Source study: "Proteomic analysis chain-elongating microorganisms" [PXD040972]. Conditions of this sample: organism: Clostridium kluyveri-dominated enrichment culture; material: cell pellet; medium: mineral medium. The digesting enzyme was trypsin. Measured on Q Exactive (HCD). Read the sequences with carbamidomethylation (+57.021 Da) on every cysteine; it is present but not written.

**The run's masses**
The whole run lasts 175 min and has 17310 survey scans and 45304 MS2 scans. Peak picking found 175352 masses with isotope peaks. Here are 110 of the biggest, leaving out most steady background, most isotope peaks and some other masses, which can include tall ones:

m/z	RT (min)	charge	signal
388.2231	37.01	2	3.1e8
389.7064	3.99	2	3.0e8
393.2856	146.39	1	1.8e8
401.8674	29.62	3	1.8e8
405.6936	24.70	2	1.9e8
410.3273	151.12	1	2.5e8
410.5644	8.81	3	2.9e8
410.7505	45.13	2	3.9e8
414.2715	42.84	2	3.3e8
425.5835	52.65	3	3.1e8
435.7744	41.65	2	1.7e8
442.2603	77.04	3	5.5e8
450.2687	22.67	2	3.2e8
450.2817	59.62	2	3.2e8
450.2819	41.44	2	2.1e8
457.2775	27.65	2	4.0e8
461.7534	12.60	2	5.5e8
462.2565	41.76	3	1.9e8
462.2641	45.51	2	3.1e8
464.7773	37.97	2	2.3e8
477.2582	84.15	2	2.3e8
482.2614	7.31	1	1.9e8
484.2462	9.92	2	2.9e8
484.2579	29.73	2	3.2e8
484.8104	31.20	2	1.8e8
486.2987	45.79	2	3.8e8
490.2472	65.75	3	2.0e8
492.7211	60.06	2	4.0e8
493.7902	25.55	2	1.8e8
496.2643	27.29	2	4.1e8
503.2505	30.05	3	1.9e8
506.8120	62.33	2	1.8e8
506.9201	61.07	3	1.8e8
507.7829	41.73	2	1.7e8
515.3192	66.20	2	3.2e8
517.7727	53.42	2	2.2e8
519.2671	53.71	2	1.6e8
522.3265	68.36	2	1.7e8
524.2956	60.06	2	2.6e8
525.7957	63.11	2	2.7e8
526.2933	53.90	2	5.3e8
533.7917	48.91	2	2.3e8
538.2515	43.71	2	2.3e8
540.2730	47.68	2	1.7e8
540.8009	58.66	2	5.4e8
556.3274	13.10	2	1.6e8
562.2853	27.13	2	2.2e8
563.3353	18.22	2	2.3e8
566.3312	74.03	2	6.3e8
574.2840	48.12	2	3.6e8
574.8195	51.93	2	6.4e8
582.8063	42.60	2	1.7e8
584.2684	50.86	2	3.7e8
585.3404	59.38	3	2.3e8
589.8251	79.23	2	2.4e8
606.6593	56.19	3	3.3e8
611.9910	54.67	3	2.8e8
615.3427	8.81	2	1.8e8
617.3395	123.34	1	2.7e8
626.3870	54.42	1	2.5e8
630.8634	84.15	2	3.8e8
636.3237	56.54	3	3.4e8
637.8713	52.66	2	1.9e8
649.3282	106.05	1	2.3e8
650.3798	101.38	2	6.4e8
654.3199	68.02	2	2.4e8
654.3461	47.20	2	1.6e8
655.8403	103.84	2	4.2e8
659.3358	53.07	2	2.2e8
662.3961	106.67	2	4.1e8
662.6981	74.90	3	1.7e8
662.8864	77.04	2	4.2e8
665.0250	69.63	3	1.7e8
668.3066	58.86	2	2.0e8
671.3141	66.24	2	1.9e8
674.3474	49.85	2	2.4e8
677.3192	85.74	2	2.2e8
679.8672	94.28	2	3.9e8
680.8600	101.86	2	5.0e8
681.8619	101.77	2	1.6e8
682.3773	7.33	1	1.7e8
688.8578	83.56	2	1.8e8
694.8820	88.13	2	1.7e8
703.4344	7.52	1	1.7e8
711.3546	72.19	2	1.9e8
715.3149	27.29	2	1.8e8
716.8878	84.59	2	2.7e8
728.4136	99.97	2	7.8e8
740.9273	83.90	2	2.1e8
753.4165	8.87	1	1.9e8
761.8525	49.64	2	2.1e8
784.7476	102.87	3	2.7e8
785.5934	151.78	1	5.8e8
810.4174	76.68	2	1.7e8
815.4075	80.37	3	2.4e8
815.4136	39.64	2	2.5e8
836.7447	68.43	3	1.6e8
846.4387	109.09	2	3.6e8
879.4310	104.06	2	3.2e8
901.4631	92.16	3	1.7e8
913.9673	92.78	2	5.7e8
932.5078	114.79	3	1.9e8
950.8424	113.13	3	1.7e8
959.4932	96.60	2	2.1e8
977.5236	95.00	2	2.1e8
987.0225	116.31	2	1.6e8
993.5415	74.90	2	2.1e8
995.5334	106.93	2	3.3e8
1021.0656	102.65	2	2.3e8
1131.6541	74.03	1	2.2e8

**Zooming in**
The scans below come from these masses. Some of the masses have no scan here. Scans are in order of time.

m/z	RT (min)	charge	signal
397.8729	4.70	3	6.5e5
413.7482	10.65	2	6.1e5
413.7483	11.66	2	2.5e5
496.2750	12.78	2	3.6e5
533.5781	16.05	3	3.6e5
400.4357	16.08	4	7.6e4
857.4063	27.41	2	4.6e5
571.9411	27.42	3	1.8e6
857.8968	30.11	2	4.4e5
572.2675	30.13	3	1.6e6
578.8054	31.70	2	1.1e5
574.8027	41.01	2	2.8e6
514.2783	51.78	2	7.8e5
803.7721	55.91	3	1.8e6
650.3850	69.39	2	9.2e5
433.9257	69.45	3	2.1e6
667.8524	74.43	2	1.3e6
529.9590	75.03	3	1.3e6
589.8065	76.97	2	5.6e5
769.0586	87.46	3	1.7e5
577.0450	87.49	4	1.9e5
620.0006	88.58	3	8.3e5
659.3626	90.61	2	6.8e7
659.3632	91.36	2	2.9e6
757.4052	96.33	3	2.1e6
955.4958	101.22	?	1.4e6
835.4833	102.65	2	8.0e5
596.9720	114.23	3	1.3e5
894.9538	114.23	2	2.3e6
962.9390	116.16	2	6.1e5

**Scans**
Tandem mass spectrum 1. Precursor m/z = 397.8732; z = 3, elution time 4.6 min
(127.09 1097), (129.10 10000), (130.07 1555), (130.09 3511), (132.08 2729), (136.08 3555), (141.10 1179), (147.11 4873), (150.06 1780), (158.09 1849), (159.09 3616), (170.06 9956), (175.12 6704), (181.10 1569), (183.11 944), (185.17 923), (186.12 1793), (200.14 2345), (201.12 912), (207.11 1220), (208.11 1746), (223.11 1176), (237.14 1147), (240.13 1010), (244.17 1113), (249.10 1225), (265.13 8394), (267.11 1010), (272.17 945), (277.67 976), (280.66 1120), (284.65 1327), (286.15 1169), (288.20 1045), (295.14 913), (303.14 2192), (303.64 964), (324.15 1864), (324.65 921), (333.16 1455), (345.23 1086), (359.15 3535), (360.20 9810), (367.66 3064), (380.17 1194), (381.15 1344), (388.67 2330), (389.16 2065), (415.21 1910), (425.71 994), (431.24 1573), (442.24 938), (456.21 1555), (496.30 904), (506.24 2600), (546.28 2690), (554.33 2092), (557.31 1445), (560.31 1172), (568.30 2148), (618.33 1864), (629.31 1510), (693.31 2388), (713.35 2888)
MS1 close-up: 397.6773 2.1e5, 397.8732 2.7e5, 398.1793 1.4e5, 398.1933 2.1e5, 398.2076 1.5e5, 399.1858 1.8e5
Best match: KETNTPM(ox)NIK
Probability: 0.60
Alternatives: -
Peaks accounted for: y1 at 147.11, y5 at 618.33, y1-H2O at 129.10, y1-NH3 at 130.09, y5-CH4SO at 554.33, b2-H2O at 240.13, b4-NH3 at 456.21

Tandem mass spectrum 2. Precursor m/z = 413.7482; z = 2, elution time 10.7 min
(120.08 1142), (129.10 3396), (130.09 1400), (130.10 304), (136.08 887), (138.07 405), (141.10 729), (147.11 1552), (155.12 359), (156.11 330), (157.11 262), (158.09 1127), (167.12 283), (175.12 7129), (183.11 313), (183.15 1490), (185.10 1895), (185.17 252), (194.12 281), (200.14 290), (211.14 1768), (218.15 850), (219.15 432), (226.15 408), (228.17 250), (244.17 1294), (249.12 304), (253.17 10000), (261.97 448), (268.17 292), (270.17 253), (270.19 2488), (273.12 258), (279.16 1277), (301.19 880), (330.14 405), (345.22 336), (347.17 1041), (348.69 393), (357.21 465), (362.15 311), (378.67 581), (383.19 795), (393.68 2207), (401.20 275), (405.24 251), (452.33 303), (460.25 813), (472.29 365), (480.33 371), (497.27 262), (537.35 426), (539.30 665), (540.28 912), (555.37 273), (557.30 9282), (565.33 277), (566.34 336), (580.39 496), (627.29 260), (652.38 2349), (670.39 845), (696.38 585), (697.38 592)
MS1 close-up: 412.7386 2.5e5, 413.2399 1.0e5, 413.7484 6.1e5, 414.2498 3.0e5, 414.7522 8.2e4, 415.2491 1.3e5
Best match: IRPLGDR
Probability: 0.99
Alternatives: -
Peaks accounted for: y1 at 175.12, y3 at 347.17, y4 at 460.25, y5 at 557.30, y5(2+) at 279.16, y6(2+) at 357.21, b2 at 270.19, b4 at 480.33, b5 at 537.35, b6 at 652.38, y1-H2O at 157.11, y1-NH3 at 158.09, y2-NH3 at 273.12, y3-NH3 at 330.14, y5-H2O at 539.30, y5-NH3 at 540.28, y6-NH3 at 696.38, y6-NH3(2+) at 348.69, b2-NH3 at 253.17, a4 at 452.33, precursor-NH3(2+) at 405.24, int. PL-CO at 183.15, int. PL at 211.14, int. PLG at 268.17, int. PLGD at 383.19

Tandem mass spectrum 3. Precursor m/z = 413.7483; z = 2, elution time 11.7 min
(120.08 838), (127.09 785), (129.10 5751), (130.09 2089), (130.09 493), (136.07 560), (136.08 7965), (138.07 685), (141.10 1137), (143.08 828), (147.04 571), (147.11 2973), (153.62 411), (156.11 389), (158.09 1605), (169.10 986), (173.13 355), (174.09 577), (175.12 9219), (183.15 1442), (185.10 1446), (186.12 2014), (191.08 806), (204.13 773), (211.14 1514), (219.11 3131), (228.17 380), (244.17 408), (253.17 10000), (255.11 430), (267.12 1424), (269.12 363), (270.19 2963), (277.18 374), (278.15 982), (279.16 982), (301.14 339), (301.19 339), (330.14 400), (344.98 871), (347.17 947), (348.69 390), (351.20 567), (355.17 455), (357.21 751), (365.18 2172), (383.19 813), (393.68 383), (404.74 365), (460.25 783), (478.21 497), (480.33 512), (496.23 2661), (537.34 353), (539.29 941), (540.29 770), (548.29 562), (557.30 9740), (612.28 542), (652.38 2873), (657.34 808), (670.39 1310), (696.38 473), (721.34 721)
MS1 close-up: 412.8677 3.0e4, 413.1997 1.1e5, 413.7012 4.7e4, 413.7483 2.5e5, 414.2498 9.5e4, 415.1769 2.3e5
Same precursor as scan 2. Shared peaks include scan 2's b4, b6, y1, y3, y4, y5, y5(2+) and y6(2+).
Best match: IRPLGDR
Probability: 0.99
Alternatives: -
Peaks accounted for: y1 at 175.12, y3 at 347.17, y4 at 460.25, y5 at 557.30, y5(2+) at 279.16, y6(2+) at 357.21, b2 at 270.19, b4 at 480.33, b6 at 652.38, y1-NH3 at 158.09, y3-NH3 at 330.14, y5-H2O at 539.29, y6-NH3 at 696.38, y6-NH3(2+) at 348.69, b2-NH3 at 253.17, precursor-H2O(2+) at 404.74, int. PL-CO at 183.15, int. PL at 211.14, int. PLGD at 383.19

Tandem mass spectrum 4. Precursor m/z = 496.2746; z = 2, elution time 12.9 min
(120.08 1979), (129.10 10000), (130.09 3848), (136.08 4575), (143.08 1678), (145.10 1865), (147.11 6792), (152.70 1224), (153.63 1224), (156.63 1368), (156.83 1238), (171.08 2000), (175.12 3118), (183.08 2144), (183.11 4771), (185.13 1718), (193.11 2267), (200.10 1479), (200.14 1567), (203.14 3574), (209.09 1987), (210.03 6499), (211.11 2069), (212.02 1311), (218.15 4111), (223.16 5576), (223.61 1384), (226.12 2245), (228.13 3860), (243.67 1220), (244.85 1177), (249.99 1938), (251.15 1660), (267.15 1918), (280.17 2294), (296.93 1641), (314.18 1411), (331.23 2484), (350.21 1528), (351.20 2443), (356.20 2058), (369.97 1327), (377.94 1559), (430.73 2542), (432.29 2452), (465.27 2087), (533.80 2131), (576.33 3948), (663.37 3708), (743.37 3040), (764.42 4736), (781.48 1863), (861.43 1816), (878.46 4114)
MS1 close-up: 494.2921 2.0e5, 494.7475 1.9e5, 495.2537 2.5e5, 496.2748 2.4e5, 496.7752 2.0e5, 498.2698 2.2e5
Best match: INTSGSTIAK
Probability: 0.99
Alternatives: -
Peaks accounted for: y1 at 147.11, y2 at 218.15, y3 at 331.23, y4 at 432.29, y6 at 576.33, y7 at 663.37, y8 at 764.42, y9 at 878.46, b2 at 228.13, y1-H2O at 129.10, y1-NH3 at 130.09, y5-H2O(2+) at 251.15, y9-NH3 at 861.43, y9-H2O(2+) at 430.73, b2-NH3 at 211.11, a2 at 200.14

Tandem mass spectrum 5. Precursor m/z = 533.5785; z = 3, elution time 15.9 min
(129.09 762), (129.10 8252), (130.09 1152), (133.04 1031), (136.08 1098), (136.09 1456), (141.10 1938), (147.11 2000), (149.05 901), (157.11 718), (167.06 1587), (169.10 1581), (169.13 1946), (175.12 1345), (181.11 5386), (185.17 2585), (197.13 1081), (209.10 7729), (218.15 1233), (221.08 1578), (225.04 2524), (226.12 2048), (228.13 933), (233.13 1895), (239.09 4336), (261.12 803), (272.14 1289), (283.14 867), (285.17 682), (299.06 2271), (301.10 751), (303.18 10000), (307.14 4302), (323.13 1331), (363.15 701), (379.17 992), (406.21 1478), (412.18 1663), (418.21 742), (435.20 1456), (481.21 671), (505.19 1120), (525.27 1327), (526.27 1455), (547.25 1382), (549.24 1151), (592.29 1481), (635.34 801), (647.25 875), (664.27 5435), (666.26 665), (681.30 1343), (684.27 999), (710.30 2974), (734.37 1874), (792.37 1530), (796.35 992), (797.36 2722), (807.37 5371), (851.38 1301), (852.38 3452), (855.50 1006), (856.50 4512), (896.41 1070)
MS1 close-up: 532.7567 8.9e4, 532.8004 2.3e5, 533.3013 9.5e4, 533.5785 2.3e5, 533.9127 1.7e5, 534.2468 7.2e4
Best match: RDYNDKPYEDQR
Probability: 0.99
Alternatives: -
Peaks accounted for: y1 at 175.12, y2 at 303.18, y3 at 418.21, y4 at 547.25, y5 at 710.30, y6 at 807.37, b2 at 272.14, b3 at 435.20, b4 at 549.24, b5 at 664.27, b6 at 792.37, y1-H2O at 157.11, y2-H2O at 285.17, b5-NH3 at 647.25, imm Y at 136.08

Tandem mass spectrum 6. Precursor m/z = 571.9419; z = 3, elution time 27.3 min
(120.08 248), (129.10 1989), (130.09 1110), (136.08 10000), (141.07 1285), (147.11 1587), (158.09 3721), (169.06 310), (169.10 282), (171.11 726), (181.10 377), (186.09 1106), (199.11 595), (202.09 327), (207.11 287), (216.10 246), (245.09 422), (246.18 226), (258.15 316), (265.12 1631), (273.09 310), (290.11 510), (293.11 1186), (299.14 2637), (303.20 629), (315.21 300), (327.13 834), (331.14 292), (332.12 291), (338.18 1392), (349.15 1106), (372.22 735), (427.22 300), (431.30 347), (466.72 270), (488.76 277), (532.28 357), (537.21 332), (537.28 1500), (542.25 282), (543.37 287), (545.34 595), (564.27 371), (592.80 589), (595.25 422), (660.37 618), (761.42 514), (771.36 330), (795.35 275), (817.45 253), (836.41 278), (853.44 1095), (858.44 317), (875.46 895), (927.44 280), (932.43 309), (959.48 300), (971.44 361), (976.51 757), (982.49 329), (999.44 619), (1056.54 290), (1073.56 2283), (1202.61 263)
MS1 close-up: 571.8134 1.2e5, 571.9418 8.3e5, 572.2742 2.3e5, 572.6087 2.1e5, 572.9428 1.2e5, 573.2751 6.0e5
Best match: NAYYEPTNTDNKGVK
Probability: 0.99
Alternatives: -
Peaks accounted for: y1 at 147.11, y2 at 246.18, y3 at 303.20, y4 at 431.30, y5 at 545.34, y6 at 660.37, y7 at 761.42, y8 at 875.46, y9 at 976.51, y9(2+) at 488.76, y10 at 1073.56, y10(2+) at 537.28, y11 at 1202.61, b2 at 186.09, b3 at 349.15, y1-H2O at 129.10, y1-NH3 at 130.09, y9-NH3 at 959.48, y10-NH3 at 1056.54, y11-H2O(2+) at 592.80, b2-NH3 at 169.06, b3-H2O at 331.14, b3-NH3 at 332.12, a2 at 158.09, int. PT-CO at 171.11, int. PT-H2O at 181.10, int. PT at 199.11, int. TN at 216.10, int. YE-CO at 265.12, int. YE at 293.11, int. YY-CO at 299.14, int. YY at 327.13, imm Y at 136.08

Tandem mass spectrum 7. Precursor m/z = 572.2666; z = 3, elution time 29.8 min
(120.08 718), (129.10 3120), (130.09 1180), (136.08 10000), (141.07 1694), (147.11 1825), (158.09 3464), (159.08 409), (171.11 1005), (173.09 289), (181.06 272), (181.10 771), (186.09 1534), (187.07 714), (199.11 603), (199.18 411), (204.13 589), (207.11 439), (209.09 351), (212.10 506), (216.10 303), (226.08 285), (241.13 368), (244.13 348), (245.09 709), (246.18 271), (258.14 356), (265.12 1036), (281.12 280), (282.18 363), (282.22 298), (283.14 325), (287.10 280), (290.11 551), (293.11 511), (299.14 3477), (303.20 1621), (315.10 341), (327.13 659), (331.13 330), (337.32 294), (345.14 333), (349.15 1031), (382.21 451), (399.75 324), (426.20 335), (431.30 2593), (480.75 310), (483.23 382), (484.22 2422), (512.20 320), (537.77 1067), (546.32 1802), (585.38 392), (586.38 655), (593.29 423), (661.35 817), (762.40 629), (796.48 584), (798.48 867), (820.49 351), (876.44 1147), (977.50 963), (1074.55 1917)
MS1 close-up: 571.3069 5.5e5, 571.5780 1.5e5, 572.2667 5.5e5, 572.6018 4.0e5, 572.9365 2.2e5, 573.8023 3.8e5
Against scan 6, the neutral mass is about 0.97 Da heavier. Recurring here: that scan's b2, b3, y1, y2, y3 and y4. Shifted by that mass: that scan's y5 to 546.32, y6 to 661.35, y7 to 762.40, y8 to 876.44, y9 to 977.50.
Best match: NAYYEPTNTDN(deam)KGVK
Probability: 0.98
Alternatives: -
Peaks accounted for: y1 at 147.11, y2 at 246.18, y3 at 303.20, y4 at 431.30, y5 at 546.32, y6 at 661.35, y7 at 762.40, y8 at 876.44, y9 at 977.50, y10 at 1074.55, y10(2+) at 537.77, b2 at 186.09, b3 at 349.15, y1-H2O at 129.10, y1-NH3 at 130.09, y11-H2O(2+) at 593.29, b3-H2O at 331.13, a2 at 158.09, int. PT-CO at 171.11, int. PT-H2O at 181.10, int. PT at 199.11, int. TN at 216.10, int. N(deam)K at 244.13, int. YE-CO at 265.12, int. YE at 293.11, int. YY-CO at 299.14, int. YY at 327.13, imm Y at 136.08

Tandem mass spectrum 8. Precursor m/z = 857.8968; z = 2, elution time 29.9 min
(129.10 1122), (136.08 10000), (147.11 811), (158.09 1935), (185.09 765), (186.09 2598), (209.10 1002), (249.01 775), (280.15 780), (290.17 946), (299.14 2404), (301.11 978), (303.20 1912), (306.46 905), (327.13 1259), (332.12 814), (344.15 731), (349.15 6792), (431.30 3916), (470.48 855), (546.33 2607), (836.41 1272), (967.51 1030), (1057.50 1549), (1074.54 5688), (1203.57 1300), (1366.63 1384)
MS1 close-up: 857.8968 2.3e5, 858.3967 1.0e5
The same neutral mass as scan 7, at another charge and at about the same time. Shared peaks include that scan's b2, b3, y1, y3, y4, y5 and y10.
Best match: NAYYEPTNTDN(deam)KGVK
Probability: 0.98
Alternatives: -
Peaks accounted for: y1 at 147.11, y3 at 303.20, y4 at 431.30, y5 at 546.33, y10 at 1074.54, y11 at 1203.57, b2 at 186.09, b3 at 349.15, y1-H2O at 129.10, b3-NH3 at 332.12, a2 at 158.09, int. YY-CO at 299.14, int. YY at 327.13, imm Y at 136.08

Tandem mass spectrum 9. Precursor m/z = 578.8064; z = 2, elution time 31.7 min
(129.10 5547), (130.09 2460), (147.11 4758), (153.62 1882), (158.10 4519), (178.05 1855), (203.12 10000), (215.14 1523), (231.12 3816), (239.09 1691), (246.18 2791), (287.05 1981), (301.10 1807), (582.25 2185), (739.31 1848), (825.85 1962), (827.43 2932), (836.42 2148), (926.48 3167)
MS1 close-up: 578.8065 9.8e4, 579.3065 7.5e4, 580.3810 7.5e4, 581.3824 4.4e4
Best match: no reliable match

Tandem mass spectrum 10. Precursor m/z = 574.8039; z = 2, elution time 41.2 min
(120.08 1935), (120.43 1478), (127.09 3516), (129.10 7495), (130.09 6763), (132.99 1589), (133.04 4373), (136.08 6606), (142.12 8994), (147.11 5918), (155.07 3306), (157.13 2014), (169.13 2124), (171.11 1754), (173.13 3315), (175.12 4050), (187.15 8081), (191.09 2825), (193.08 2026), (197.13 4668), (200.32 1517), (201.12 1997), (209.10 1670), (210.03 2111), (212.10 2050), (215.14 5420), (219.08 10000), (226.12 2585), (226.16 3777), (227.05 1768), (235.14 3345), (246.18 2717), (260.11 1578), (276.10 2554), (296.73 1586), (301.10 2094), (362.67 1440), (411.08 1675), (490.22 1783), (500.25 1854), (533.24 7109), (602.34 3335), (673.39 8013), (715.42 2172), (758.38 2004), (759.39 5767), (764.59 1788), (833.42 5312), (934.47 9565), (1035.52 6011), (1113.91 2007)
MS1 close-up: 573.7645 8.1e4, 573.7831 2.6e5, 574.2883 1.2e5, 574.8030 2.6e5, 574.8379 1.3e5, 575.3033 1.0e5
Best match: ITTCAENLVK
Probability: 0.99
Alternatives: -
Peaks accounted for: y1 at 147.11, y2 at 246.18, y5 at 602.34, y6 at 673.39, y7 at 833.42, y8 at 934.47, y9 at 1035.52, b2 at 215.14, y1-H2O at 129.10, y1-NH3 at 130.09, b2-H2O at 197.13, a2 at 187.15, imm C(cam) at 133.04

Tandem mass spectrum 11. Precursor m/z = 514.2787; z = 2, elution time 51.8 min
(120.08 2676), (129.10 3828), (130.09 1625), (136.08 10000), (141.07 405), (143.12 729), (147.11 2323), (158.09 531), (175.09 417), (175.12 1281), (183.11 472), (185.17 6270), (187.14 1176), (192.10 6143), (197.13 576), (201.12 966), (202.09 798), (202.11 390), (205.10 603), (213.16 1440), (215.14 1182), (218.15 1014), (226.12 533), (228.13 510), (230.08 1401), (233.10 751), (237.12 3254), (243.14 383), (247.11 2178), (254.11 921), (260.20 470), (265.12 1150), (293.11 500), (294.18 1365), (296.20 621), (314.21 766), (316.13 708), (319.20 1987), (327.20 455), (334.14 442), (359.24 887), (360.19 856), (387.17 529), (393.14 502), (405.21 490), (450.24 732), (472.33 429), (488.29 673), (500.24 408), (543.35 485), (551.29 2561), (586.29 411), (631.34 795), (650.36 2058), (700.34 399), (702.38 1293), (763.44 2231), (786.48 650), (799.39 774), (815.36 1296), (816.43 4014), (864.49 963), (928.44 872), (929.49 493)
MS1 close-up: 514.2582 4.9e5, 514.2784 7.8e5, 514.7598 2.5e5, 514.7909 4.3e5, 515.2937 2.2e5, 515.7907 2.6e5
Best match: YTLVTMTAK
Probability: 0.99
Alternatives: -
Peaks accounted for: y1 at 147.11, y2 at 218.15, y3 at 319.20, y4 at 450.24, y5 at 551.29, y6 at 650.36, y7 at 763.44, y8 at 864.49, b2 at 265.12, y1-H2O at 129.10, y1-NH3 at 130.09, y2-NH3 at 201.12, b2-H2O at 247.11, b3-H2O at 360.19, a2 at 237.12, int. TLV-H2O at 296.20, int. TLV at 314.21, int. TMT-H2O at 316.13, int. TMT at 334.14, imm Y at 136.08

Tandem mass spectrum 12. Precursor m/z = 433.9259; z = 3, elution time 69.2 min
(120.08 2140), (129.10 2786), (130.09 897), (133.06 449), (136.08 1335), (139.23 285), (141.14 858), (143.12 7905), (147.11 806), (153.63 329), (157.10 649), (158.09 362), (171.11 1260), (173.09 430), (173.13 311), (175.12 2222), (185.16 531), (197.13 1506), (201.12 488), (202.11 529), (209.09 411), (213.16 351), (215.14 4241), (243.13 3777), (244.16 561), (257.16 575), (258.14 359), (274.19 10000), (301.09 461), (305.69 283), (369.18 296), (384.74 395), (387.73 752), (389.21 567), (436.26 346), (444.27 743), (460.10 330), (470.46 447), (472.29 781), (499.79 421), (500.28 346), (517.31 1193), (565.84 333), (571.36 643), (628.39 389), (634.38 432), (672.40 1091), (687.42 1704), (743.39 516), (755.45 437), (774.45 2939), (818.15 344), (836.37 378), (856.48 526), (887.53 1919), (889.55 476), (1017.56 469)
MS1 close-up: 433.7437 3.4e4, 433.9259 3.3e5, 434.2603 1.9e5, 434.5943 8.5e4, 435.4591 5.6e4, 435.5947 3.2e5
Best match: AVLELSGLKDVR
Probability: 0.99
Alternatives: -
Peaks accounted for: y1 at 175.12, y2 at 274.19, y3 at 389.21, y4 at 517.31, y6 at 687.42, y7 at 774.45, y7(2+) at 387.73, y8 at 887.53, y8(2+) at 444.27, b2 at 171.11, y1-NH3 at 158.09, y2-NH3 at 257.16, y4-NH3 at 500.28, y9-H2O(2+) at 499.79, a2 at 143.12, int. LS-CO at 173.13, int. VL-CO at 185.16, int. LS at 201.12, int. VL at 213.16, int. LE-CO at 215.14, int. LE at 243.13, int. LSG at 258.14

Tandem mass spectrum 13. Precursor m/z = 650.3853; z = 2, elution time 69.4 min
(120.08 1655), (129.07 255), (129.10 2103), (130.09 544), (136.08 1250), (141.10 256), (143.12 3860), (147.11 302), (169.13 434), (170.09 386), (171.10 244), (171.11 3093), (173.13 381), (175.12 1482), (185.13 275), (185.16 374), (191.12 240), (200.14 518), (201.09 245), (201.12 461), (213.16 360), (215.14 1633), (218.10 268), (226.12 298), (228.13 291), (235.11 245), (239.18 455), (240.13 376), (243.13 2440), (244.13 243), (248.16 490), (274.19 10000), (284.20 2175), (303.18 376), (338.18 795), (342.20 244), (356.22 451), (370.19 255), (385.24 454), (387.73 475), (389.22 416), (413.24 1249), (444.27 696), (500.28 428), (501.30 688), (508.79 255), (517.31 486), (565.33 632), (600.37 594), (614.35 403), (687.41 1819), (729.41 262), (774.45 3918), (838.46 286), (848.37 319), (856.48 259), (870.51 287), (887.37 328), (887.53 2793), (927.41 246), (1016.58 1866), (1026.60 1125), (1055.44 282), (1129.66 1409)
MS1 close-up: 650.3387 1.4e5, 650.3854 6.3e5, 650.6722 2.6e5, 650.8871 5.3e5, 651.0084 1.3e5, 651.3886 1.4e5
Same neutral mass as scan 12, at another charge and at about the same time. Shared peaks include that scan's y1, y2, y3, y4, y6, y7, y7(2+) and y8.
Best match: AVLELSGLKDVR
Probability: 0.99
Alternatives: -
Peaks accounted for: y1 at 175.12, y2 at 274.19, y3 at 389.22, y4 at 517.31, y6 at 687.41, y7 at 774.45, y7(2+) at 387.73, y8 at 887.53, y9 at 1016.58, y9(2+) at 508.79, y10 at 1129.66, y10(2+) at 565.33, b2 at 171.11, b3 at 284.20, b4 at 413.24, y4-NH3 at 500.28, y8-NH3 at 870.51, a2 at 143.12, a4 at 385.24, int. LS-CO at 173.13, int. VL-CO at 185.16, int. LS at 201.12, int. VL at 213.16, int. LE-CO at 215.14, int. LE at 243.13, int. LEL at 356.22

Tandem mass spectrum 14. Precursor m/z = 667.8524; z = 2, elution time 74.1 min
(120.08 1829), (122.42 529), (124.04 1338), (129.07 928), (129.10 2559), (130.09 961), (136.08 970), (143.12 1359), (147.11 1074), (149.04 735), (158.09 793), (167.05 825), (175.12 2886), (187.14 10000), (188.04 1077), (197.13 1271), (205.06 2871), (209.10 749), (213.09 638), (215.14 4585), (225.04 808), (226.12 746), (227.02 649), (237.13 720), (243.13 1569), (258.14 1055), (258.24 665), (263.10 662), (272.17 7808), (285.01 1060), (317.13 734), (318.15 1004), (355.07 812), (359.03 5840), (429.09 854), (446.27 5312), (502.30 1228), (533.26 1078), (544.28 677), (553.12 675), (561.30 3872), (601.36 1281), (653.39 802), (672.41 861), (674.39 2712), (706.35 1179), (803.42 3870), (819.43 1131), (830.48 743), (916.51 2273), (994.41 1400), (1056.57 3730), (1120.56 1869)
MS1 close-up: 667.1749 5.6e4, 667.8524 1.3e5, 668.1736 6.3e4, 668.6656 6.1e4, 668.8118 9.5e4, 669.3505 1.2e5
Best match: TIGM(ox)IELN(deam)SIAR
Probability: 0.99
Alternatives: -
Peaks accounted for: y1 at 175.12, y4 at 446.27, y5 at 561.30, y6 at 674.39, y7 at 803.42, y8 at 916.51, y10 at 1120.56, b2 at 215.14, y1-NH3 at 158.09, y5-NH3 at 544.28, y10-CH4SO at 1056.57, b2-H2O at 197.13, a2 at 187.14, int. GM(ox) at 205.06, int. IE at 243.13, int. IGM(ox) at 318.15

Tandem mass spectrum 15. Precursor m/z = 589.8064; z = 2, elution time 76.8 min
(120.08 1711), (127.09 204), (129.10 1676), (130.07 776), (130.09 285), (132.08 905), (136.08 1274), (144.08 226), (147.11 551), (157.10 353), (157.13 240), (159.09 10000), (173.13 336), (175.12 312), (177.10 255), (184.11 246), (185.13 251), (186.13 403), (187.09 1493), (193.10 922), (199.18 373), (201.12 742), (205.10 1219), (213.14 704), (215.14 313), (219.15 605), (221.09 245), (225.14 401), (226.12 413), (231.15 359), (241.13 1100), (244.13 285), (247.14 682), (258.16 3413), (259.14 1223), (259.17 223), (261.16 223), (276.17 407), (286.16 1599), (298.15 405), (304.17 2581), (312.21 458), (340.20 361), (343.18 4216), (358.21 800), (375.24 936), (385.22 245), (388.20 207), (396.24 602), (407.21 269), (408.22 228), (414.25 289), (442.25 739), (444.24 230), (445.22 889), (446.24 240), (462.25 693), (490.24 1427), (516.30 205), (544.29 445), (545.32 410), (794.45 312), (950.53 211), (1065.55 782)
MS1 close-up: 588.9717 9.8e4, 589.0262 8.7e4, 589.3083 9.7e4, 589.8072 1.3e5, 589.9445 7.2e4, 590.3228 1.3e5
Best match: LSLLNDDFNK
Probability: 0.90
Alternatives: -
Peaks accounted for: y1 at 147.11, y2 at 261.16, y3 at 408.22, b2 at 201.12, y1-H2O at 129.10, y1-NH3 at 130.09, y2-NH3 at 244.13, a2 at 173.13, imm F at 120.08

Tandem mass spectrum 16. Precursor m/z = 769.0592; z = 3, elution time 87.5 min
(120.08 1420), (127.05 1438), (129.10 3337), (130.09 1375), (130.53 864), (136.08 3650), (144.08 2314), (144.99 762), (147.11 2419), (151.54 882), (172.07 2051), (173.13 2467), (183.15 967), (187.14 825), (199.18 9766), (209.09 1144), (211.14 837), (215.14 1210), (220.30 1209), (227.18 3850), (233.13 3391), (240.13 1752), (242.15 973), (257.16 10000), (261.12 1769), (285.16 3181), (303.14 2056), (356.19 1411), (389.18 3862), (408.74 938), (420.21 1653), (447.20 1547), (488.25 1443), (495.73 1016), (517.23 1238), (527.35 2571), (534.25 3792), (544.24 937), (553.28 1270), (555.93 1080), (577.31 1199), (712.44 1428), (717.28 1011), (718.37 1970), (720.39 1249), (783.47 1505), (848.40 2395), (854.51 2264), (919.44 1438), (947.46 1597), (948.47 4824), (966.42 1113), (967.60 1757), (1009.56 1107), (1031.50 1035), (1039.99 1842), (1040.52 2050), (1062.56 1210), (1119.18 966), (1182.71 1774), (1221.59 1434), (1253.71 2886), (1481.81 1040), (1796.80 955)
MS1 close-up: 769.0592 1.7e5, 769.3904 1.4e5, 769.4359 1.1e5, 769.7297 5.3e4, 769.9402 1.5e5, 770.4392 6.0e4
Best match: LILQDHLNHCITEAINTGDK
Probability: 0.90
Alternatives: -
Peaks accounted for: y1 at 147.11, y4 at 420.21, y5 at 534.25, y7 at 718.37, y9 at 948.47, y11 at 1221.59, y16(2+) at 919.44, y18(2+) at 1039.99, b2 at 227.18, y1-H2O at 129.10, y1-NH3 at 130.09, y5-NH3 at 517.23, y18-NH3(2+) at 1031.50, a2 at 199.18

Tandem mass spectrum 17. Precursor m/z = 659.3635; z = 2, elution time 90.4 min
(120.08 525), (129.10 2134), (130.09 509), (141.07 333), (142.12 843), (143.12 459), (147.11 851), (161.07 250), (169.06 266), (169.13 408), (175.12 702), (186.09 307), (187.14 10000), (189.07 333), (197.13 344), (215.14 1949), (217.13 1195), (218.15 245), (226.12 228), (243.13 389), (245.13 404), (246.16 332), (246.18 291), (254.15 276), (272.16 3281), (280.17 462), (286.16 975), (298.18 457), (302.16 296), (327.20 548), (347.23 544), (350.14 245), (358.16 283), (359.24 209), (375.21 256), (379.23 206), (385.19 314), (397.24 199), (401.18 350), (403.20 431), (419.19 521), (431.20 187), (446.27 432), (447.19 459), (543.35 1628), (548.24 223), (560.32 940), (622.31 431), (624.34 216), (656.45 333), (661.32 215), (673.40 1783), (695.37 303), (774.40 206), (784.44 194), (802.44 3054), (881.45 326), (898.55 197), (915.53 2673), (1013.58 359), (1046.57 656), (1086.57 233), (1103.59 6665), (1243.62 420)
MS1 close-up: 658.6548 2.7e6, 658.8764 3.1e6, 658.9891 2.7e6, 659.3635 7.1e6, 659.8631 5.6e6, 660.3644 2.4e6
Compared with scan 14, the neutral mass is about 16.98 Da lighter. Shared peaks include scan 14's b2, y1 and y4. Moved by the same mass: that scan's y10 to 1103.59.
Best match: TIGMIELNSIAR
Probability: 0.99
Alternatives: -
Peaks accounted for: y1 at 175.12, y2 at 246.16, y3 at 359.24, y4 at 446.27, y5 at 560.32, y6 at 673.40, y7 at 802.44, y8 at 915.53, y9 at 1046.57, y10 at 1103.59, b2 at 215.14, b3 at 272.16, b4 at 403.20, y7-H2O at 784.44, y10-NH3 at 1086.57, b2-H2O at 197.13, b3-H2O at 254.15, b4-H2O at 385.19, a2 at 187.14, a4 at 375.21, int. GM-CO at 161.07, int. GM at 189.07, int. IE at 243.13, int. IGM at 302.16, int. GMIE at 431.20

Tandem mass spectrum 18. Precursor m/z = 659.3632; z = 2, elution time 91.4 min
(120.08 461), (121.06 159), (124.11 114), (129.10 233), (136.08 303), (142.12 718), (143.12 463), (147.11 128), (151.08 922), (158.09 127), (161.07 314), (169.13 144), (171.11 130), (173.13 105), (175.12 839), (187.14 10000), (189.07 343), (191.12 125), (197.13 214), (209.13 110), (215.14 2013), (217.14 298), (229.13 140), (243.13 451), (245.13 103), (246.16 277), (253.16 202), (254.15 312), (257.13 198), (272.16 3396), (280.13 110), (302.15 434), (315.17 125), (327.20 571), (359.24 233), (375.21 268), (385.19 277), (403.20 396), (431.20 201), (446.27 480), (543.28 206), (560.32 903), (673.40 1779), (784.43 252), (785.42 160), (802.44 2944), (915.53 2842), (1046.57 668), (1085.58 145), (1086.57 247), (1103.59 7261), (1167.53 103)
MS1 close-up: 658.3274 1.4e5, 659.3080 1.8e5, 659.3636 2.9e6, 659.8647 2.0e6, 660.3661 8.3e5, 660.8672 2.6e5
The same precursor as scan 17. Shared peaks include that scan's y3, y4, y5, y6, y7, y8, y9 and y10.
Best match: TIGMIELNSIAR
Probability: 0.99
Alternatives: -
Peaks accounted for: y1 at 175.12, y2 at 246.16, y3 at 359.24, y4 at 446.27, y5 at 560.32, y6 at 673.40, y7 at 802.44, y8 at 915.53, y9 at 1046.57, y10 at 1103.59, b2 at 215.14, b3 at 272.16, b4 at 403.20, y1-NH3 at 158.09, y2-NH3 at 229.13, y5-NH3 at 543.28, y7-H2O at 784.43, y7-NH3 at 785.42, y10-H2O at 1085.58, b2-H2O at 197.13, b3-H2O at 254.15, b4-H2O at 385.19, a2 at 187.14, a4 at 375.21, int. IG-CO at 143.12, int. GM-CO at 161.07, int. IG at 171.11, int. GM at 189.07, int. MI-CO at 217.14, int. IE at 243.13, int. MI at 245.13, int. IGM at 302.15, int. LNS at 315.17, int. GMIE at 431.20

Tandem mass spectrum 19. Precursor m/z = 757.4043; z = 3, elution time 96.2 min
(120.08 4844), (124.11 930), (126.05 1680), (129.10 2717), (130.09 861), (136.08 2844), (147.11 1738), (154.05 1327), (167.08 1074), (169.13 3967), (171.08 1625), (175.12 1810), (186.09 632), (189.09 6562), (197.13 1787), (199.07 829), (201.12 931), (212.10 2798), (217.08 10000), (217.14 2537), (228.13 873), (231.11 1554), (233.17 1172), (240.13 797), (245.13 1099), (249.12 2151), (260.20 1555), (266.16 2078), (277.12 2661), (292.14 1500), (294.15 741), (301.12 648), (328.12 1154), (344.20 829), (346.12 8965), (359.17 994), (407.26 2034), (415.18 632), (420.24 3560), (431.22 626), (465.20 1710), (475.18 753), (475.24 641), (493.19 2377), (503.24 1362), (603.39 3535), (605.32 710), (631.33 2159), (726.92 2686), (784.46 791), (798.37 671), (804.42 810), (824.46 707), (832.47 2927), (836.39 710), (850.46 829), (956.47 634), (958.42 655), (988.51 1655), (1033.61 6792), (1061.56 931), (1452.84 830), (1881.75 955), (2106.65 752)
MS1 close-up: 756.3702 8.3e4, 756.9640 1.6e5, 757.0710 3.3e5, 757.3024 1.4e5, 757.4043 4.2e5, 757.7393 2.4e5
Best match: SEEFIPNPGHKPGYLPVFLK with an M+1 precursor
Probability: 0.99
Alternatives: -
Peaks accounted for: y1 at 147.11, y2 at 260.20, y3 at 407.26, y5 at 603.39, y9 at 1033.61, y13 at 1452.84, y13(2+) at 726.92, y15(2+) at 832.47, b2 at 217.08, b3 at 346.12, b4 at 493.19, y1-H2O at 129.10, y1-NH3 at 130.09, b2-H2O at 199.07, b3-H2O at 328.12, b4-H2O at 475.18, a2 at 189.09, a4 at 465.20, int. PV-CO at 169.13, int. PV at 197.13, int. PN at 212.10, int. EF-CO at 249.12, int. HK at 266.16, int. EF at 277.12, int. PGH at 292.14, int. PVF at 344.20, int. PGHK at 420.24, int. PNPGH at 503.24, int. PNPGHK at 631.33, imm F at 120.08, imm Y at 136.08

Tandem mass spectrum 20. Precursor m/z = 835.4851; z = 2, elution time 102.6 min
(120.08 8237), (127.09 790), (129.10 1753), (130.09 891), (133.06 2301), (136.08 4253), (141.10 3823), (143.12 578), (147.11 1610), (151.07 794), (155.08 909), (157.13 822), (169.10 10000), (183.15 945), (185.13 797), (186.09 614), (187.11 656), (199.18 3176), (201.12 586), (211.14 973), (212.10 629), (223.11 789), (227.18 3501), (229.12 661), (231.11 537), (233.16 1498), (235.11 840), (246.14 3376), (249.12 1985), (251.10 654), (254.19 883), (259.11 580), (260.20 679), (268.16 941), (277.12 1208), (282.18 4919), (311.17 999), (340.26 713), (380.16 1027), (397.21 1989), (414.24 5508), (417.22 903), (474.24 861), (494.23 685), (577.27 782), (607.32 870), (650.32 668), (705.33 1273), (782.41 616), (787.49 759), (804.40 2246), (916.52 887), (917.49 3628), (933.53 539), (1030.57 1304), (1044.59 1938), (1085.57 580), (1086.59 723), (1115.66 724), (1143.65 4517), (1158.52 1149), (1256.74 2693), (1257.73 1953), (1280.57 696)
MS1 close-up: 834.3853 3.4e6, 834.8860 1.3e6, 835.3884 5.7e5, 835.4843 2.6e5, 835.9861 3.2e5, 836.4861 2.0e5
Best match: LLLPNVHEQVIPAIN
Probability: 0.99
Alternatives: -
Peaks accounted for: y1 at 133.06, y2 at 246.14, y4 at 414.24, b2 at 227.18, b3 at 340.26, b7 at 787.49, b8 at 916.52, b9 at 1044.59, b10 at 1143.65, b11 at 1256.74, y2-NH3 at 229.12, y4-NH3 at 397.21, a2 at 199.18, a10 at 1115.66, int. IPA at 282.18, int. PNV at 311.17, int. VHEQ at 494.23, int. PNVHE at 577.27, int. PNVHEQ at 705.33

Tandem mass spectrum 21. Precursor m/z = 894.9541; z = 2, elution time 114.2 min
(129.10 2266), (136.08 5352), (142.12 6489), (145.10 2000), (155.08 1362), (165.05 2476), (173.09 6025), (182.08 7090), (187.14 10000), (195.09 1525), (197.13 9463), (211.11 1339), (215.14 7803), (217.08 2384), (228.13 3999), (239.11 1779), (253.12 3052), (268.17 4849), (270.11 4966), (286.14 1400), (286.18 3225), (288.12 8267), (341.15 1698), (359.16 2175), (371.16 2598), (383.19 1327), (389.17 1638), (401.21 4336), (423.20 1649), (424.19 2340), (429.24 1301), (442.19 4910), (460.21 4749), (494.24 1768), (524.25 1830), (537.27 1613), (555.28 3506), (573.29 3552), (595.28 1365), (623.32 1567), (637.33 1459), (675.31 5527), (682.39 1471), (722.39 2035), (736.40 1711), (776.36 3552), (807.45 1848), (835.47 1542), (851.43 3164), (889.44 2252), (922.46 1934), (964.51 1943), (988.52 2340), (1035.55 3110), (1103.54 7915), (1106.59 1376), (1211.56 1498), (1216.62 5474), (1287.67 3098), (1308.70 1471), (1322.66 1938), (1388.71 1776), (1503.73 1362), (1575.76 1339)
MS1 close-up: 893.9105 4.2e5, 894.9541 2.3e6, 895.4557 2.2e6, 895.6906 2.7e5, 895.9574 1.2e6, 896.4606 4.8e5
Best match: ITADTAIDVITHGVEAY
Probability: 0.99
Alternatives: -
Peaks accounted for: y1 at 182.08, y2 at 253.12, y6 at 675.31, y7 at 776.36, y8 at 889.44, y9 at 988.52, y10 at 1103.54, y11 at 1216.62, y12 at 1287.67, y13 at 1388.71, y14 at 1503.73, b2 at 215.14, b3 at 286.18, b4 at 401.21, b6 at 573.29, b2-H2O at 197.13, b3-H2O at 268.17, b4-H2O at 383.19, b6-H2O at 555.28, a2 at 187.14, int. TA-CO at 145.10, int. TA-H2O at 155.08, int. TA at 173.09, int. HG at 195.09, int. DT at 217.08, int. TH at 239.11, int. TAD-H2O at 270.11, int. GVE at 286.14, int. TAD at 288.12, int. ADTA at 359.16, int. TADT at 389.17, int. HGVE at 423.20, imm Y at 136.08

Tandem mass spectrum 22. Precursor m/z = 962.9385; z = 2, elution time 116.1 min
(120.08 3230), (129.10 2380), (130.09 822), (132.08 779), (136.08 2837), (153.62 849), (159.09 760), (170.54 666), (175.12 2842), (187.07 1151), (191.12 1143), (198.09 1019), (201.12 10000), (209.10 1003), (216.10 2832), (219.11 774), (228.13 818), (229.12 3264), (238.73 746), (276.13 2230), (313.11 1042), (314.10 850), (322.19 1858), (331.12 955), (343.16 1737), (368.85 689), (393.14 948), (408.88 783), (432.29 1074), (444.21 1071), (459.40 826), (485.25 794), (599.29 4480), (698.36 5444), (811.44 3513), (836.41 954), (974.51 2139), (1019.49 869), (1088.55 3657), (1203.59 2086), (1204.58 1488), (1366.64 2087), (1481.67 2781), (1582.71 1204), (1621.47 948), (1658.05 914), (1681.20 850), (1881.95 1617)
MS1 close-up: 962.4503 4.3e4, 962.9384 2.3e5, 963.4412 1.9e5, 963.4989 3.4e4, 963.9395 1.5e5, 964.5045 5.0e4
Best match: not identified

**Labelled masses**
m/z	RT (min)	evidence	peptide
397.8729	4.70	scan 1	KETNTPM(ox)NIK (uncertain)
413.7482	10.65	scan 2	IRPLGDR
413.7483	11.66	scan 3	IRPLGDR
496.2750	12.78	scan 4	INTSGSTIAK
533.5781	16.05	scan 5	RDYNDKPYEDQR
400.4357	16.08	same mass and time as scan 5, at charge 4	RDYNDKPYEDQR
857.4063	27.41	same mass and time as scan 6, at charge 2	NAYYEPTNTDNKGVK
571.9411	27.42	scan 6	NAYYEPTNTDNKGVK
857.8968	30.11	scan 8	NAYYEPTNTDN(deam)KGVK
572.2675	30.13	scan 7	NAYYEPTNTDN(deam)KGVK
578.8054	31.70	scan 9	not assigned
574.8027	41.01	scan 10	ITTCAENLVK
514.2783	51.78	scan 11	YTLVTMTAK
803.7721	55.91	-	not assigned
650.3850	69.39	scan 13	AVLELSGLKDVR
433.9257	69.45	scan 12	AVLELSGLKDVR
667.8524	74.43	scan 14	TIGM(ox)IELN(deam)SIAR
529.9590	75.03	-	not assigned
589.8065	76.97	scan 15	LSLLNDDFNK
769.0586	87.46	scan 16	LILQDHLNHCITEAINTGDK
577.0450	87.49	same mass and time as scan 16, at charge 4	LILQDHLNHCITEAINTGDK
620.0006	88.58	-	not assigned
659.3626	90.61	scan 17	TIGMIELNSIAR
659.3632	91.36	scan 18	TIGMIELNSIAR
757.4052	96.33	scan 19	SEEFIPNPGHKPGYLPVFLK with an M+1 precursor
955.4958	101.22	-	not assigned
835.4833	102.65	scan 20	LLLPNVHEQVIPAIN
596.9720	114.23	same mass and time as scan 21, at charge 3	ITADTAIDVITHGVEAY
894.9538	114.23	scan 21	ITADTAIDVITHGVEAY
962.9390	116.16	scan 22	not assigned